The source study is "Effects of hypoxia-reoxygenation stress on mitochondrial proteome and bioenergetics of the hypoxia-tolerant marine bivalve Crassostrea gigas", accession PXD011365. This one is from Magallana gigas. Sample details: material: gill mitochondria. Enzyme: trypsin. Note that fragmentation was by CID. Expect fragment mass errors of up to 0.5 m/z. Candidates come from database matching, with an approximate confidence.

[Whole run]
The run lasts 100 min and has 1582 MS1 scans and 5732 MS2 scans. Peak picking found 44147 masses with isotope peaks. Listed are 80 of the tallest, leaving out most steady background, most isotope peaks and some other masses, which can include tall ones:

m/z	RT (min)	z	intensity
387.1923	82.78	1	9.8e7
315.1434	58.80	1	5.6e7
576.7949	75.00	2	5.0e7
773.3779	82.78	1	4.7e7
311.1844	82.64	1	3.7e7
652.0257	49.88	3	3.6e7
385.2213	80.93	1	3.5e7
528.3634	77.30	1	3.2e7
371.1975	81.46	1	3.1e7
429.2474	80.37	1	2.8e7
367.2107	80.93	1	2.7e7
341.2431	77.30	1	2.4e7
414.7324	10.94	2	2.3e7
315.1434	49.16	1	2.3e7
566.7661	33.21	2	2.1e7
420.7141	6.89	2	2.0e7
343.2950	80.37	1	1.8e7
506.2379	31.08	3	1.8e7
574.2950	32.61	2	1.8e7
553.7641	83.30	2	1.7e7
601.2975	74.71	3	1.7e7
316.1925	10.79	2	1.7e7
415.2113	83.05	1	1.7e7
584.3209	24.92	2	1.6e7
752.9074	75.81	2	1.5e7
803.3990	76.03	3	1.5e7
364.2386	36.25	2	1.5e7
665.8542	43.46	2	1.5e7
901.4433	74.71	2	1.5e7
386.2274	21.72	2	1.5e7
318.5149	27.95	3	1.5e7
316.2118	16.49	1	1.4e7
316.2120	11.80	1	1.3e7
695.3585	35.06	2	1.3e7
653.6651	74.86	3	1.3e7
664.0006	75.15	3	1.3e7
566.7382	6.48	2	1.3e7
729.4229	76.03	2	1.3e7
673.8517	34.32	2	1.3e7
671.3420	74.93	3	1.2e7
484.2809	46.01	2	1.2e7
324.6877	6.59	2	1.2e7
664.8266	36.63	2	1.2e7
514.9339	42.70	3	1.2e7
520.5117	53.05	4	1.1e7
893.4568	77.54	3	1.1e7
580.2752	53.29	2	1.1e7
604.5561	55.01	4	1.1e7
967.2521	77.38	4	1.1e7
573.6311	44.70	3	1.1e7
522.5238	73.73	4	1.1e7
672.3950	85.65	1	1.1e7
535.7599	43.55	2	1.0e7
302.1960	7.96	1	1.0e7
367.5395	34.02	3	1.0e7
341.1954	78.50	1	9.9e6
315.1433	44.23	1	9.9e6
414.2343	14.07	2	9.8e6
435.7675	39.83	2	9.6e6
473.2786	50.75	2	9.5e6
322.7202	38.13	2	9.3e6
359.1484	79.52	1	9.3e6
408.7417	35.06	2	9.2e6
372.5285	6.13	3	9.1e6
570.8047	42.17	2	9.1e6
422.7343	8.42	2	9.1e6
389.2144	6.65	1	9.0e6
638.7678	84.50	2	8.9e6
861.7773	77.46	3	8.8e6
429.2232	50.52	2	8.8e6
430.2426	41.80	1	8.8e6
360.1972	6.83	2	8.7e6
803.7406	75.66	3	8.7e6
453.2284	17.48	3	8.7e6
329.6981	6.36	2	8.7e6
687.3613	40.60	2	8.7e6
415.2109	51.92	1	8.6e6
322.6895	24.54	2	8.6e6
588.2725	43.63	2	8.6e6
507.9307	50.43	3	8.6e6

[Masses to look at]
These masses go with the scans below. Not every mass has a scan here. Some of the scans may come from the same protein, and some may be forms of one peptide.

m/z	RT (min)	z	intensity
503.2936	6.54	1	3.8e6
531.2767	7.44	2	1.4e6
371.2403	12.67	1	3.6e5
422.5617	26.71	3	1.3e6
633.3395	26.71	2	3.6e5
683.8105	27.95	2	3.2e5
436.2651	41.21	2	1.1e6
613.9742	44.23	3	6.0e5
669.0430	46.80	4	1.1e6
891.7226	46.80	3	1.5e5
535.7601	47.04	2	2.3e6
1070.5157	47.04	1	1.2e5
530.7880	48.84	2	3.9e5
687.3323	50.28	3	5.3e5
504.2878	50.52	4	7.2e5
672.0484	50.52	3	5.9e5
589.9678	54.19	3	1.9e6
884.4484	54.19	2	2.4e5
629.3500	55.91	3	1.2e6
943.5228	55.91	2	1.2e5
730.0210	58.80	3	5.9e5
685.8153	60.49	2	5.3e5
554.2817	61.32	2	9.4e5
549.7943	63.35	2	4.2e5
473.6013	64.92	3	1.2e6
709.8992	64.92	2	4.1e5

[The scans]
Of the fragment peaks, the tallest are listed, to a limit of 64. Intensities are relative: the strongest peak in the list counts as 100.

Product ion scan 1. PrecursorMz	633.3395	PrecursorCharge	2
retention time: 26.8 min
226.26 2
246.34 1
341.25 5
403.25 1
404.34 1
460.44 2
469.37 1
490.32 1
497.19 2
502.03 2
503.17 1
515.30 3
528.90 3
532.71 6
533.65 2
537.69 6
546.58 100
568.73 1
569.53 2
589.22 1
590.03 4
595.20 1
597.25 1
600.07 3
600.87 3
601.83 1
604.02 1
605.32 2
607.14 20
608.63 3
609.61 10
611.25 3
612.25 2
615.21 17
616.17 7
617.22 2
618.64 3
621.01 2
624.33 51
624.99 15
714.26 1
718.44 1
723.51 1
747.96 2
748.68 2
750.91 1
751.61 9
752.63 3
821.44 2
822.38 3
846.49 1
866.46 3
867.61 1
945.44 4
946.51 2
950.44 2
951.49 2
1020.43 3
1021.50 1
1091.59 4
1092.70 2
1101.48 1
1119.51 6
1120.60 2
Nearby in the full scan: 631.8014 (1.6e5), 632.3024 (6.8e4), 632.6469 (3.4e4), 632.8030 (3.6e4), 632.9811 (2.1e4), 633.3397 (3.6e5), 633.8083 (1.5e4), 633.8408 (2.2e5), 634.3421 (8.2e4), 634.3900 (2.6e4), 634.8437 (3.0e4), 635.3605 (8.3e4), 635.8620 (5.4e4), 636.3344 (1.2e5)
Peaks accounted for: 341.25: y3-H2O+, 497.19: b5-H2O+, 515.30: b5+, 546.58: y9++, 590.03: y10++, 615.21: a6+, 624.33: precursor-H2O++, 751.61: y6+, 752.63: y6+ M+1, 866.46: y7+, 867.61: y7+ M+1, 1020.43: b9+, 1021.50: b9+ M+1, 1119.51: b10+, 1120.60: b10+ M+1
Match: SSPQDKYTLVK
Estimated confidence: 99%
Alternative assignments: none in contention
From: Calcium-transporting ATPase (A0A8W8LZZ6, Magallana gigas)

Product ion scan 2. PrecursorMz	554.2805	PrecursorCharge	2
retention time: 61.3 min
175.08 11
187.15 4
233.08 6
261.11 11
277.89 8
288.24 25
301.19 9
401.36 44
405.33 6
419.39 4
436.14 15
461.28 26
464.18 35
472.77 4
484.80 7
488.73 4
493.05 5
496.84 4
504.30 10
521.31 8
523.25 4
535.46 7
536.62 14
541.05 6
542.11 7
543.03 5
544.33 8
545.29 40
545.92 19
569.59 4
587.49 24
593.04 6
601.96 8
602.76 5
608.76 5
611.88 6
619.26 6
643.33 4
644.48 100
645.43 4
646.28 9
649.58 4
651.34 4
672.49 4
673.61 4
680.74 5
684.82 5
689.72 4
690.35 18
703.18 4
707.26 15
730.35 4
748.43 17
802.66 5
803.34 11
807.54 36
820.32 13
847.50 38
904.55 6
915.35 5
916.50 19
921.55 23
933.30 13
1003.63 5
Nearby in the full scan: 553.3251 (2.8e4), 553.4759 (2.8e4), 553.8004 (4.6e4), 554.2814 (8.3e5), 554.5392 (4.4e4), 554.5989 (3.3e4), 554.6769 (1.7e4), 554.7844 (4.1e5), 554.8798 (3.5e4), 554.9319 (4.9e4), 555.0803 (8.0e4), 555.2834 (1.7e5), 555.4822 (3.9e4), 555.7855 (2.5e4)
Peaks accounted for: 175.08: y1+, 187.15: b2+, 288.24: y2+, 301.19: b3+, 401.36: y3+, 461.28: y7++, 464.18: b4+, 496.84: y8++, 504.30: b5-NH3+, 521.31: b5+, 545.29: precursor-H2O++, 587.49: y4+, 644.48: y5+, 645.43: y5+ M+1, 690.35: b6-NH3+, 707.26: b6+, 803.34: b7-NH3+, 807.54: y6+, 820.32: b7+, 904.55: y7-NH3+, 916.50: b8-NH3+, 921.55: y7+
Match: DANYGWIIR
Estimated confidence: 99%
Alternative assignments: none in contention
From: Cytochrome b (CYTB, C3S781, Magallana gigas)

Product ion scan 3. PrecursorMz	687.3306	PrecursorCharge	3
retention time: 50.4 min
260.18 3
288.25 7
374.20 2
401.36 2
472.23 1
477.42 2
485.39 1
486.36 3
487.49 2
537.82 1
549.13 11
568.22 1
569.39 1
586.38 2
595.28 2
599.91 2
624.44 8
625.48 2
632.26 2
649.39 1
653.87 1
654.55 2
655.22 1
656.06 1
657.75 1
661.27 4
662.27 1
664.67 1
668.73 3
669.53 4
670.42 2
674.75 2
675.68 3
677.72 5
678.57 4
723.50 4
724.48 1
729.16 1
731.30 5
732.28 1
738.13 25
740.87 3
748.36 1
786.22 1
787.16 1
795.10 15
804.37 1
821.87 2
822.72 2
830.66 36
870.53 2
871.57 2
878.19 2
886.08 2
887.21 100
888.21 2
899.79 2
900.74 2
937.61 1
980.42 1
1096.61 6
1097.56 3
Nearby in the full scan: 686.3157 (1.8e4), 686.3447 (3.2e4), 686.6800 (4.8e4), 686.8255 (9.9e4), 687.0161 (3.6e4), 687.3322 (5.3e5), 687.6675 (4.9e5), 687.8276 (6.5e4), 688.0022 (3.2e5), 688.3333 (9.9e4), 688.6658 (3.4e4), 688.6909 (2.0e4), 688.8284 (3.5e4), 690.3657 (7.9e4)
Peaks accounted for: 260.18: a2+, 288.25: b2+, 661.27: y6+, 662.27: y6+ M+1, 738.13: y14++, 795.10: y15++, 830.66: y16++, 887.21: y17++
Match: TWLANPGMDDKGLGEQATR
Estimated confidence: 99%
Alternative assignments: none in contention
From: Vinculin (CGI_10014632, K1P339, Magallana gigas)

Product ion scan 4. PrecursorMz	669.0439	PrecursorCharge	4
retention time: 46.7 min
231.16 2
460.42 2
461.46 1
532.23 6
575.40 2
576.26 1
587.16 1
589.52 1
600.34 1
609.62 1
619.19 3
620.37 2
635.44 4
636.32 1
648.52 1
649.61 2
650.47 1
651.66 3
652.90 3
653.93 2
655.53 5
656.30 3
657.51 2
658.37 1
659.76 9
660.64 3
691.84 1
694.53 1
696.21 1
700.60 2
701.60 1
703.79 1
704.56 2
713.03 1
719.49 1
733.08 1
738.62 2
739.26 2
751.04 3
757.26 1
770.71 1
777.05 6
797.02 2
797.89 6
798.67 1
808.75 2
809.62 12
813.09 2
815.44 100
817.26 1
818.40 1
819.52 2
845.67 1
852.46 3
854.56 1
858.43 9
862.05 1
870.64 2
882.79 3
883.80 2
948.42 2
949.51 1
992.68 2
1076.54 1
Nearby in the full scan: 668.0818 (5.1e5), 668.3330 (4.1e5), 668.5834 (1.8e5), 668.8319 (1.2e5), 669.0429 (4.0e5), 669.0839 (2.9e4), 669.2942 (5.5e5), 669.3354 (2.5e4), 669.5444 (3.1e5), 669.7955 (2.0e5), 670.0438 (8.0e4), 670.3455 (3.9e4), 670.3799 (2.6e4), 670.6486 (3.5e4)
Peaks accounted for: 231.16: b2+, 460.42: y4+, 575.40: y5+, 576.26: y5+ M+1, 635.44: b11-H2O++, 751.04: y12++, 815.44: y20+++, 819.52: y7+, 858.43: y21+++, 948.42: y8+, 949.51: y8+ M+1
Match: TEDNEEVIKDNHDWEDEDSVVR
Estimated confidence: 99%
Alternative assignments: none in contention
From: Calcium-transporting ATPase (A0A8W8LZZ6, Magallana gigas)

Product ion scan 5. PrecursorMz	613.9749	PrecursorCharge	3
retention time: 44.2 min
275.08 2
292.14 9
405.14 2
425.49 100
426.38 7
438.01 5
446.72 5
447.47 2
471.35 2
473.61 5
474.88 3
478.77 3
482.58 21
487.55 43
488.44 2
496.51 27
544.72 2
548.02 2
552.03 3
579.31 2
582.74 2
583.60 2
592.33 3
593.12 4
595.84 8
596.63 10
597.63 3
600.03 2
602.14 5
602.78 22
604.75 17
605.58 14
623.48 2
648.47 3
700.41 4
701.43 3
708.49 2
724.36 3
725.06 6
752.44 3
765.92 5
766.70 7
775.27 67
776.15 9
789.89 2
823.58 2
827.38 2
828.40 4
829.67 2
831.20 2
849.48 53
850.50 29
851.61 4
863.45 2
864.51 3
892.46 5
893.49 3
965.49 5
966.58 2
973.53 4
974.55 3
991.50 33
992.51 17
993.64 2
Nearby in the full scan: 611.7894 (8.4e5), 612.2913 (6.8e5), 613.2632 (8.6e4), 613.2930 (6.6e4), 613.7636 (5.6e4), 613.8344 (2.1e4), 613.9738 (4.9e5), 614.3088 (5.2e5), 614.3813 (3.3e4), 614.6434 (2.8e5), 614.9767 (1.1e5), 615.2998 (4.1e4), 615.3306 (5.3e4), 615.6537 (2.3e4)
Peaks accounted for: 275.08: b2-NH3+, 292.14: b2+, 425.49: y7++, 446.72: b7++, 474.88: y8++, 487.55: b8-H2O++, 496.51: b8++, 596.63: y10++, 623.48: y5+, 648.47: b5+, 724.36: y12++, 752.44: y6+, 775.27: y13++, 849.48: y7+, 850.50: y7+ M+1, 892.46: b7+, 893.49: b7+ M+1, 991.50: b8+, 992.51: b8+ M+1
Match: YQTVRDEVPEEALYK
Estimated confidence: 99%
Alternative assignments: none in contention
From: Calcium-transporting ATPase (A0A8W8LZZ6, Magallana gigas)

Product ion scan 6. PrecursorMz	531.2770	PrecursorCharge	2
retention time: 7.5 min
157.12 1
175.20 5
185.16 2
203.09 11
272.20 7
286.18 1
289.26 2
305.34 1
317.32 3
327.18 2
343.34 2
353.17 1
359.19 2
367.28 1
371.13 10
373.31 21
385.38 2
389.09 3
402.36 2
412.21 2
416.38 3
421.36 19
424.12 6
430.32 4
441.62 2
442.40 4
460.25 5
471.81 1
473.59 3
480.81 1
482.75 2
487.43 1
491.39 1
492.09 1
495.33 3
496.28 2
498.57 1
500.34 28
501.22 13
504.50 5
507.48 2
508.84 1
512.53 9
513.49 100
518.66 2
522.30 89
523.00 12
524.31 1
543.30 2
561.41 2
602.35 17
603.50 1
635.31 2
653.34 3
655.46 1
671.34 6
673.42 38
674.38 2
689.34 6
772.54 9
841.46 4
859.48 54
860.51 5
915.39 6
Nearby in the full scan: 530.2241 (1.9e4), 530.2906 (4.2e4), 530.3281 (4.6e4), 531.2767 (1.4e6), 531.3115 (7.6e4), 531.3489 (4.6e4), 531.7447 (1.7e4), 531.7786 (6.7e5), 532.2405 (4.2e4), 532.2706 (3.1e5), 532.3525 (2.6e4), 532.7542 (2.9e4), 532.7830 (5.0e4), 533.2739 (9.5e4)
Peaks accounted for: 175.20: a2+, 203.09: b2+, 272.20: b3-H2O+, 371.13: b4-H2O+, 373.31: y3+, 389.09: b4+, 421.36: y8-H2O++, 430.32: y8++, 460.25: b5+, 522.30: precursor-H2O++, 543.30: b6-H2O+, 561.41: b6+, 602.35: y5+, 603.50: y5+ M+1, 671.34: b7-H2O+, 673.42: y6+, 674.38: y6+ M+1, 689.34: b7+, 772.54: y7+, 841.46: y8-H2O+, 859.48: y8+, 860.51: y8+ M+1, 915.39: b9+
Match: TTSVATQPEK
Estimated confidence: 99%
Alternative assignments: none in contention
From: NADH-ubiquinone oxidoreductase 75 kDa subunit, mitochondrial (A0A8W8M7J7, Magallana gigas)

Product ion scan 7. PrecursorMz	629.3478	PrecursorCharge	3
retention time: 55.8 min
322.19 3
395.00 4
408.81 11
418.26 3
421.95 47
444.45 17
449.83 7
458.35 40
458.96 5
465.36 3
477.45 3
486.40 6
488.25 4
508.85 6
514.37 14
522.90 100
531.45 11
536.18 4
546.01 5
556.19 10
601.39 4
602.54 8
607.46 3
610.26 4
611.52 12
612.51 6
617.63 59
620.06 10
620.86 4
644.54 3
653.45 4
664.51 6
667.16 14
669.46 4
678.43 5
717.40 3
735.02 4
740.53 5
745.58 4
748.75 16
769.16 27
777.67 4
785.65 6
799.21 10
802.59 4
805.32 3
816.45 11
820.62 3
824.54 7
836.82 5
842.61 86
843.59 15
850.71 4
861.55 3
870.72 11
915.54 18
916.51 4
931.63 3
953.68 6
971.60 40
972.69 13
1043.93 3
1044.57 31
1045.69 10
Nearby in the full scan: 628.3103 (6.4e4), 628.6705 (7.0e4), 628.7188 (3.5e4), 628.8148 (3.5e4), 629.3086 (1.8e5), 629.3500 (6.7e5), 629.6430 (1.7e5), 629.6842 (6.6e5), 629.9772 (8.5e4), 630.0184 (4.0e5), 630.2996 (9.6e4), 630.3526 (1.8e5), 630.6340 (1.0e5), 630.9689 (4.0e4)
Peaks accounted for: 408.81: b7++, 418.26: y4+, 421.95: y8++, 458.35: b8++, 486.40: y9++, 514.37: y5-NH3+ or b9-NH3++, 522.90: b9++, 531.45: y5+, 617.63: y11++, 644.54: y6+, 653.45: b6+, 678.43: b12++, 735.02: b13++, 745.58: y7+, 785.65: b14++, 816.45: b7+, 824.54: y8-H2O+, 842.61: y8+, 843.59: y8+ M+1, 870.72: b16++, 915.54: b8+, 916.51: b8+ M+1, 971.60: y9+, 972.69: y9+ M+1, 1044.57: b9+, 1045.69: b9+ M+1
Match: IDRPGNYVEPTIITGLK
Estimated confidence: 99%
Alternative assignments: none in contention
From: aldehyde dehydrogenase (NAD(+)) (CGI_10015523, K1RNB6, Magallana gigas)

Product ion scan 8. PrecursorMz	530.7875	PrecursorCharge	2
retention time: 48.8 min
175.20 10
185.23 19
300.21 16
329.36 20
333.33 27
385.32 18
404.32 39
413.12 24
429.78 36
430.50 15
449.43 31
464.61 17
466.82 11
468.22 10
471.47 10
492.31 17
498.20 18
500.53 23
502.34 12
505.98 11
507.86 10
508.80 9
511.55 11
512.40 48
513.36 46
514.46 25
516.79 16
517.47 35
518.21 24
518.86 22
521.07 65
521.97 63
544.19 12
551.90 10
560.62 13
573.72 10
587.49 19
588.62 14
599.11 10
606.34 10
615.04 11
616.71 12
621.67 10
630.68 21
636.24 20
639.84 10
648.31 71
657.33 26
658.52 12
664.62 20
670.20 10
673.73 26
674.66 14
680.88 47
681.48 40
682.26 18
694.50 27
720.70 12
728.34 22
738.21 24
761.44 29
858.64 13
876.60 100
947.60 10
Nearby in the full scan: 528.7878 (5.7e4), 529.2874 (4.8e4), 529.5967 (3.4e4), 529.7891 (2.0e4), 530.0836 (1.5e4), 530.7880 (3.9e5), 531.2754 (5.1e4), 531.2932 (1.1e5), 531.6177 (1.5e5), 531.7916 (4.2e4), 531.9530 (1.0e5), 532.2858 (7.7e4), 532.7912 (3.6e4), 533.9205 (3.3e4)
Peaks accounted for: 185.23: b2+, 300.21: b3+, 333.33: y3+, 385.32: a4+, 404.32: y4+, 413.12: b4+, 517.47: y5+, 544.19: b5+, 648.31: y6+, 657.33: b6+, 658.52: b6+ M+1, 728.34: b7+, 761.44: y7+, 876.60: y8+, 947.60: y9+
Match: LADLMLAGEK
Estimated confidence: 99%
Alternative assignments: none in contention
From: Apoptosis-inducing factor 3 (CGI_10006300, K1QFI3, Magallana gigas)

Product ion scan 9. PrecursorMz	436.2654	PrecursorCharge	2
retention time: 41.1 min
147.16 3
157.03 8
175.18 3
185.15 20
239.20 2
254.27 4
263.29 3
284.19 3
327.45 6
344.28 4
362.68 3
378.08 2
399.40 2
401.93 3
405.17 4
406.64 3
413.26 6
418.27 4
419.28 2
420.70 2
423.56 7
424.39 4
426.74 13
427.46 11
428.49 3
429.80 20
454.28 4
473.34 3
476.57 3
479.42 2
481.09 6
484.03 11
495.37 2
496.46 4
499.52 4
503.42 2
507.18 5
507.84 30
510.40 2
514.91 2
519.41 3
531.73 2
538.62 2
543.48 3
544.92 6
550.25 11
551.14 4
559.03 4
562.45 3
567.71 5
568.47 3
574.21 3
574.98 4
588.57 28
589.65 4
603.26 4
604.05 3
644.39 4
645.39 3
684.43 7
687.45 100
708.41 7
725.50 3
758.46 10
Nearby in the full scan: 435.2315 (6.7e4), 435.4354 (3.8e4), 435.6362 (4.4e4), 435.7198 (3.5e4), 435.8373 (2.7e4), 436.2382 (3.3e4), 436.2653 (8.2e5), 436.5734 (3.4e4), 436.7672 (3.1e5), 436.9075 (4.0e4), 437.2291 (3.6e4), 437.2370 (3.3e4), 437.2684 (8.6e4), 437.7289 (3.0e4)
Peaks accounted for: 147.16: y1+, 157.03: a2+, 185.15: b2+, 284.19: b3+, 427.46: precursor-H2O++, 473.34: y4+, 495.37: b5-H2O+, 588.57: y5+, 589.65: y5+ M+1, 687.45: y6+, 708.41: b7-NH3+, 725.50: b7+, 758.46: y7+
Match: LAVDNLVK
Estimated confidence: 70%
Alternative assignments: none in contention
From: Vinculin (CGI_10014632, K1P339, Magallana gigas), if the peptide is right

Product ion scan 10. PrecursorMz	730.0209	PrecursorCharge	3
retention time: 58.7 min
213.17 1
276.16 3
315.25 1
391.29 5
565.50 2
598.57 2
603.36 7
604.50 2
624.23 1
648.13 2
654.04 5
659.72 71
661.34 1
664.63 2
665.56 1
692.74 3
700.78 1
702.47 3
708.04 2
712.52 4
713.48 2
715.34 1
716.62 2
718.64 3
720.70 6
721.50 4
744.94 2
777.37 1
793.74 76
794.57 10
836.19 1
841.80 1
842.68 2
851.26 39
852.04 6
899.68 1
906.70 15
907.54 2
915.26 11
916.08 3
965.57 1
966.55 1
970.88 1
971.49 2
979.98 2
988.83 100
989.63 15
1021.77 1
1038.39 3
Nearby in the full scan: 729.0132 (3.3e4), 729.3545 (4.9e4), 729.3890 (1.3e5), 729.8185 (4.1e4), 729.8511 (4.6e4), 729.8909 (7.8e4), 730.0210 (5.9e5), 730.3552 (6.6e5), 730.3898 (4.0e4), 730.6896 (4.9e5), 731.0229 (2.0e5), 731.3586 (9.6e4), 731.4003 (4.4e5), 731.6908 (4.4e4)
Peaks accounted for: 391.29: y3+, 603.36: b5+, 604.50: b5+ M+1, 659.72: y11++ or y17+++, 793.74: y14++, 851.26: y15++, 906.70: y16-NH3++, 915.26: y16++, 988.83: y17++
Match: IVFQDPGNQAAQEHFDLMK
Estimated confidence: 99%
Alternative assignments: none in contention
From: Vinculin (CGI_10014632, K1P339, Magallana gigas)

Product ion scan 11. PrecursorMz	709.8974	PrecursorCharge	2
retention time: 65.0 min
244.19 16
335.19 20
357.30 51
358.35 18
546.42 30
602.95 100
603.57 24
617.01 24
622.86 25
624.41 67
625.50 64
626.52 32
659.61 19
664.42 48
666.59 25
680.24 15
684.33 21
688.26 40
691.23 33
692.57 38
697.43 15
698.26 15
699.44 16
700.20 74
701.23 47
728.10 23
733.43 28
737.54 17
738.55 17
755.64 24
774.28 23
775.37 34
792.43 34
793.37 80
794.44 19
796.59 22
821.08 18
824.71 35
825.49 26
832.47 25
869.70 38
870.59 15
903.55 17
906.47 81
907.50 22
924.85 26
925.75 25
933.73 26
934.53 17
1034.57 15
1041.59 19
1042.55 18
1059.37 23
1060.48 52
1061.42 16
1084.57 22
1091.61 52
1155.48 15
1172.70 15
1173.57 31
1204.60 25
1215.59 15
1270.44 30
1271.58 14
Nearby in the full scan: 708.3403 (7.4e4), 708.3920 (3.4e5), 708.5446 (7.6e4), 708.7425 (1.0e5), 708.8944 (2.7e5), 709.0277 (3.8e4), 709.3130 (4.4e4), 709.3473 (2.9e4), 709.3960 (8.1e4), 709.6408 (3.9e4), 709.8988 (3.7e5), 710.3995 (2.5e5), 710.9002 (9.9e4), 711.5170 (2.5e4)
Peaks accounted for: 335.19: y3+, 357.30: a4+, 546.42: y10++, 602.95: y11++, 659.61: y12++, 664.42: y6+, 737.54: b7-H2O+, 738.55: b7-NH3+, 755.64: b7+, 793.37: y7+, 794.44: y7+ M+1, 906.47: y8+, 907.50: y8+ M+1, 1034.57: y9+, 1084.57: b10+, 1091.61: y10+, 1204.60: y11+, 1215.59: b11+
Match: TLLGKLESLEMGK
Estimated confidence: 99%
Alternative assignments: none in contention
From: aldehyde dehydrogenase (NAD(+)) (CGI_10015523, K1RNB6, Magallana gigas)

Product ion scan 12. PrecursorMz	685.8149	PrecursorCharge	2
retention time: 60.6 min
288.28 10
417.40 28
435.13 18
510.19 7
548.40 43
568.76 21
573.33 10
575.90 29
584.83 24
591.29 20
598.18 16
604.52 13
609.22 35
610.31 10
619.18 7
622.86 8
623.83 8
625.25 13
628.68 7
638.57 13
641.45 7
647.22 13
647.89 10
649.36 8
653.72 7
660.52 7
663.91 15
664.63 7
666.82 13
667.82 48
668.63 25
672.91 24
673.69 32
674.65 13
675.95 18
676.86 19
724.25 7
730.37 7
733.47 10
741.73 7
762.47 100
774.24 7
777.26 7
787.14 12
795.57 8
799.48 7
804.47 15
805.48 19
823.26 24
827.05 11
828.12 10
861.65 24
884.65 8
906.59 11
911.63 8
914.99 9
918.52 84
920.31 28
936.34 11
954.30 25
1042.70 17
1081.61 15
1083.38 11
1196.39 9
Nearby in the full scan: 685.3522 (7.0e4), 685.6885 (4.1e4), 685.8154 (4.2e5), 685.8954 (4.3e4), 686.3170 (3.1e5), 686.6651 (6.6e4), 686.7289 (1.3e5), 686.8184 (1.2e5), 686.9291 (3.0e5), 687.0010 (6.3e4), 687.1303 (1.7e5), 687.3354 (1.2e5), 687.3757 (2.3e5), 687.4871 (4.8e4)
Peaks accounted for: 288.28: y2+, 417.40: y3+, 435.13: b4-H2O+, 510.19: b5+, 548.40: y4+, 584.83: y10++, 591.29: b6-H2O+, 609.22: b6+, 610.31: b6+ M+1, 628.68: y11++, 647.22: y5+, 676.86: precursor-H2O++, 724.25: b7+, 762.47: y6+, 795.57: a8+, 805.48: b8-H2O+, 823.26: b8+, 861.65: y7+, 918.52: y8+, 936.34: b9-H2O+, 954.30: b9+, 1081.61: y9+, 1083.38: b10+, 1196.39: b11+
Match: DSSYGVDVMELR
Estimated confidence: 99%
Alternative assignments: none in contention
From: Calcium-transporting ATPase (A0A8W8LZZ6, Magallana gigas)

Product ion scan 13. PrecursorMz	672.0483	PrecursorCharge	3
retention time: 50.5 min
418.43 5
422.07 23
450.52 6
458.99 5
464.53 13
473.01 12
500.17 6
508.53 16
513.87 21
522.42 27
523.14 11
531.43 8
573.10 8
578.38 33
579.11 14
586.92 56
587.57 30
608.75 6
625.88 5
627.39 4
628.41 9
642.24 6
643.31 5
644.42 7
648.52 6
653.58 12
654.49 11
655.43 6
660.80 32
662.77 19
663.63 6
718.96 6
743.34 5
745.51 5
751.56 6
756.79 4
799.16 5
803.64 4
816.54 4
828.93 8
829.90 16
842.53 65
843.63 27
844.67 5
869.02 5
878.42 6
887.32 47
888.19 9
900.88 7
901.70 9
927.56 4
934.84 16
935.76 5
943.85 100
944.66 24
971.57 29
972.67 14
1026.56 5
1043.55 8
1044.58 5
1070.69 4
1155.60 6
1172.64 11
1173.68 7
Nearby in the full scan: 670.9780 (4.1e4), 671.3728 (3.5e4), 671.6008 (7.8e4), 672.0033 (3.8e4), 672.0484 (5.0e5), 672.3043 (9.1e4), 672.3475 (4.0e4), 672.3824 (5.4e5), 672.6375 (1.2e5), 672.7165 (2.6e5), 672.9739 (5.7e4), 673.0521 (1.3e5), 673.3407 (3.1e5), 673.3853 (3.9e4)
Relative to scan 7, this peptide measures about 128.10 Da heavier. Shared peaks include that scan's y4+, y5+, y6+, y7+, y8+, y8++ and y9+. Moved by the same mass, divided by the ion's charge: that scan's b7++ to 473.01 (b8++ here), b8+ to 1043.55 (b9+ here), b8++ to 522.42 (b9++ here), b9+ to 1172.64 (b10+ here), b9++ to 586.92 (b10++ here).
Peaks accounted for: 418.43: y4+, 422.07: y8++, 473.01: b8++, 522.42: b9++, 531.43: y5+, 586.92: b10++, 644.42: y6+, 745.51: y7+, 751.56: y14++, 799.16: b14++, 829.90: y15++, 842.53: y8+, 843.63: y8+ M+1, 887.32: y16++, 927.56: b8-NH3+, 934.84: b17++ or y17-H2O++, 943.85: y17++, 971.57: y9+, 972.67: y9+ M+1, 1043.55: b9+, 1044.58: b9+ M+1, 1070.69: y10+, 1172.64: b10+, 1173.68: b10+ M+1
Match: KIDRPGNYVEPTIITGLK
Estimated confidence: 99%
Alternative assignments: none in contention
From: aldehyde dehydrogenase (NAD(+)) (CGI_10015523, K1RNB6, Magallana gigas)

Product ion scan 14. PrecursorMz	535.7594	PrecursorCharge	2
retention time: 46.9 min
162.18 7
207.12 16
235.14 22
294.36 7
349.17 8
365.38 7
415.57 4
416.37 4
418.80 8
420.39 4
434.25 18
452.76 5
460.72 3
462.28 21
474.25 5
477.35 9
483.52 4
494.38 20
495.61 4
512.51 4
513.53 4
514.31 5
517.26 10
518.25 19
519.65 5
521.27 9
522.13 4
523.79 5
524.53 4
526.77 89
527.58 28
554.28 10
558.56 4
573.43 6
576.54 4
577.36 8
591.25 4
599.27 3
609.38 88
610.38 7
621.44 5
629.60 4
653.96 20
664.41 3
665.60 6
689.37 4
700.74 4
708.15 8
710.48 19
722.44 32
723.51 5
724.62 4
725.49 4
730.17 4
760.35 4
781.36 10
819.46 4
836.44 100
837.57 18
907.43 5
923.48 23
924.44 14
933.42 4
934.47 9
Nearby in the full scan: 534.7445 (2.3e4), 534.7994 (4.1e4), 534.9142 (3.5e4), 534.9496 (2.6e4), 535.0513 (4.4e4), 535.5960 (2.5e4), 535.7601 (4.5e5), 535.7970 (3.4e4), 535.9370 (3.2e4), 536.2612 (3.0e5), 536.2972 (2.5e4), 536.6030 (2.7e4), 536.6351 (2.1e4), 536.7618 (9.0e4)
Peaks accounted for: 207.12: a2+, 235.14: b2+, 294.36: y2+, 349.17: b3+, 365.38: y3+, 418.80: y7++, 434.25: a4+, 462.28: b4+, 477.35: y4-NH3+, 494.38: y4+, 526.77: precursor-H2O++, 577.36: b5+, 591.25: y5-H2O+, 609.38: y5+, 610.38: y5+ M+1, 689.37: b6-NH3+, 722.44: y6+, 723.51: y6+ M+1, 760.35: b7-NH3+, 819.46: y7-NH3+, 836.44: y7+, 837.57: y7+ M+1, 907.43: b8-NH3+, 923.48: y8+
Match: FSNIDEAFK
Estimated confidence: 99%
Alternative assignments: none in contention
From: aldehyde dehydrogenase (NAD(+)) (CGI_10015523, K1RNB6, Magallana gigas)

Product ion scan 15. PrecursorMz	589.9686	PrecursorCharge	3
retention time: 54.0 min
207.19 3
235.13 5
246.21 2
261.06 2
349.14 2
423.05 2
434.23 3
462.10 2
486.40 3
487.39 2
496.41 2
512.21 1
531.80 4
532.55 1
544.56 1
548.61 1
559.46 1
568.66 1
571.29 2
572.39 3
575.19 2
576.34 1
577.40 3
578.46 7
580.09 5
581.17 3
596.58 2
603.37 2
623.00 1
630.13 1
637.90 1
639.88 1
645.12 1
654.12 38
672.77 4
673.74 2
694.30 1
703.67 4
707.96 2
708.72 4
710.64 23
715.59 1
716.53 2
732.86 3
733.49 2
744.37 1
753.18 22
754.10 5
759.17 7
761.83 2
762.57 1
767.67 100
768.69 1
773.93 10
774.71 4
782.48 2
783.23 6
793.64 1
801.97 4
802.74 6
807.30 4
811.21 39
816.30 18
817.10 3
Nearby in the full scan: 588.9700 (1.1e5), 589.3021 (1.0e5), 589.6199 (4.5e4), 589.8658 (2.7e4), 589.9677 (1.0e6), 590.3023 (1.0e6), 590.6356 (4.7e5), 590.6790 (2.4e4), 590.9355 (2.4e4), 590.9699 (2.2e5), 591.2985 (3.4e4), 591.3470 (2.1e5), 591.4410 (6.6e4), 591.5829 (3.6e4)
Against scan 14, the neutral mass is about 697.38 Da heavier. Recurring here: that scan's b2+, b3+, b4+ and b5+. Shifted by that mass, divided by the ion's charge: that scan's y7++ to 767.67 (y13++ here).
Peaks accounted for: 207.19: a2+, 235.13: b2+, 246.21: y2+, 349.14: b3+, 462.10: b4+, 496.41: y8++, 531.80: y9++, 577.40: b5+, 654.12: y11++, 710.64: y12++, 716.53: y6+, 753.18: b13-H2O++, 767.67: y13++, 811.21: y14++
Match: FSNIDEAFKINNEVK
Estimated confidence: 99%
Alternative assignments: none in contention
From: aldehyde dehydrogenase (NAD(+)) (CGI_10015523, K1RNB6, Magallana gigas)

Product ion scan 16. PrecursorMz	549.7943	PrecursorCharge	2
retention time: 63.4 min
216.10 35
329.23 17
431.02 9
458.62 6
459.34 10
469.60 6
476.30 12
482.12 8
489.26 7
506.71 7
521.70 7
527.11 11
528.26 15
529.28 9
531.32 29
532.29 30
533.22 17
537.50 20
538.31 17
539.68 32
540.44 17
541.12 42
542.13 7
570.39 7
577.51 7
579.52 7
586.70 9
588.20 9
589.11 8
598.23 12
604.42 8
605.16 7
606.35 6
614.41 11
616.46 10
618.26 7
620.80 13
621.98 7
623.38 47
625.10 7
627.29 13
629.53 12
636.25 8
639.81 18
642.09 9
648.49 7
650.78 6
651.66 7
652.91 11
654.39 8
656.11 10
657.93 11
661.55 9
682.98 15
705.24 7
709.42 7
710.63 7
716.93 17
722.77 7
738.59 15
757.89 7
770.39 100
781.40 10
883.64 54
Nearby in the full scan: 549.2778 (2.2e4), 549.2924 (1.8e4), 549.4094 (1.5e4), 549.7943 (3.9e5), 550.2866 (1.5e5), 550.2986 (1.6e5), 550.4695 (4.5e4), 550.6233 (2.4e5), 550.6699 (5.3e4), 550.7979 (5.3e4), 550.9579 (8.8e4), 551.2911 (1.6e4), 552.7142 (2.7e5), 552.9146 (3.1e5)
Peaks accounted for: 216.10: b2+, 329.23: b3+, 459.34: b4-NH3+ or y4-NH3+, 476.30: y4+ or b4+, 541.12: precursor-H2O++, 623.38: y5+, 770.39: y6+, 883.64: y7+
Match: TNIFFDTIK
Estimated confidence: 99%
Alternative assignments: none in contention
From: Glycine cleavage system P protein (A0A8W8JE63, Magallana gigas)

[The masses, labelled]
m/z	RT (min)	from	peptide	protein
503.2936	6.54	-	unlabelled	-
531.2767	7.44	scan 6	TTSVATQPEK	NADH-ubiquinone oxidoreductase 75 kDa subunit, mitochondrial (A0A8W8M7J7)
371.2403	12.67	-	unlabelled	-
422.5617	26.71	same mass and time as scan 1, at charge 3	SSPQDKYTLVK	Calcium-transporting ATPase (A0A8W8LZZ6)
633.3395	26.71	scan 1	SSPQDKYTLVK	Calcium-transporting ATPase (A0A8W8LZZ6)
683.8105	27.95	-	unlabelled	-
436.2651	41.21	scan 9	LAVDNLVK (uncertain)	Vinculin (K1P339), if the peptide is right
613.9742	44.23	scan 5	YQTVRDEVPEEALYK	Calcium-transporting ATPase (A0A8W8LZZ6)
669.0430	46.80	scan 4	TEDNEEVIKDNHDWEDEDSVVR	Calcium-transporting ATPase (A0A8W8LZZ6)
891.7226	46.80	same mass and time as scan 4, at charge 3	TEDNEEVIKDNHDWEDEDSVVR	Calcium-transporting ATPase (A0A8W8LZZ6)
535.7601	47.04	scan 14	FSNIDEAFK	aldehyde dehydrogenase (NAD(+)) (K1RNB6)
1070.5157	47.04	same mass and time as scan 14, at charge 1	FSNIDEAFK	aldehyde dehydrogenase (NAD(+)) (K1RNB6)
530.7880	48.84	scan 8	LADLMLAGEK	Apoptosis-inducing factor 3 (K1QFI3)
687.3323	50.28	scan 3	TWLANPGMDDKGLGEQATR	Vinculin (K1P339)
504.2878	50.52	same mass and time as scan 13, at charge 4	KIDRPGNYVEPTIITGLK	aldehyde dehydrogenase (NAD(+)) (K1RNB6)
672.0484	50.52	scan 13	KIDRPGNYVEPTIITGLK	aldehyde dehydrogenase (NAD(+)) (K1RNB6)
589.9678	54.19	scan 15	FSNIDEAFKINNEVK	aldehyde dehydrogenase (NAD(+)) (K1RNB6)
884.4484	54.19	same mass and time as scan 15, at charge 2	FSNIDEAFKINNEVK	aldehyde dehydrogenase (NAD(+)) (K1RNB6)
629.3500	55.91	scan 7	IDRPGNYVEPTIITGLK	aldehyde dehydrogenase (NAD(+)) (K1RNB6)
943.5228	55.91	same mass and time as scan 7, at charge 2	IDRPGNYVEPTIITGLK	aldehyde dehydrogenase (NAD(+)) (K1RNB6)
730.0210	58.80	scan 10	IVFQDPGNQAAQEHFDLMK	Vinculin (K1P339)
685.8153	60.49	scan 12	DSSYGVDVMELR	Calcium-transporting ATPase (A0A8W8LZZ6)
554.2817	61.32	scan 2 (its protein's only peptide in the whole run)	DANYGWIIR	CYTB (rests on one peptide)
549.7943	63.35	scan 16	TNIFFDTIK	Glycine cleavage system P protein (A0A8W8JE63)
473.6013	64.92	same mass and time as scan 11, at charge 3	TLLGKLESLEMGK	aldehyde dehydrogenase (NAD(+)) (K1RNB6)
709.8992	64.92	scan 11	TLLGKLESLEMGK	aldehyde dehydrogenase (NAD(+)) (K1RNB6)

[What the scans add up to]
- Scans 1, 4, 5 and 12: 4 peptides of Calcium-transporting ATPase (A0A8W8LZZ6, Magallana gigas). These scans cover residues 16-27, 574-588, 676-697 and 793-803 of its 1198 residues.
- Scans 3 and 10: 2 peptides of Vinculin (CGI_10014632, K1P339, Magallana gigas). These scans cover residues 421-439 and 601-619 of its 1133 residues. Scan 9 may belong here too.
- Scans 7, 11, 13, 14 and 15: 5 peptides of aldehyde dehydrogenase (NAD(+)) (CGI_10015523, K1RNB6, Magallana gigas). These scans cover residues 98-110, 373-390 and 410-424 of its 511 residues.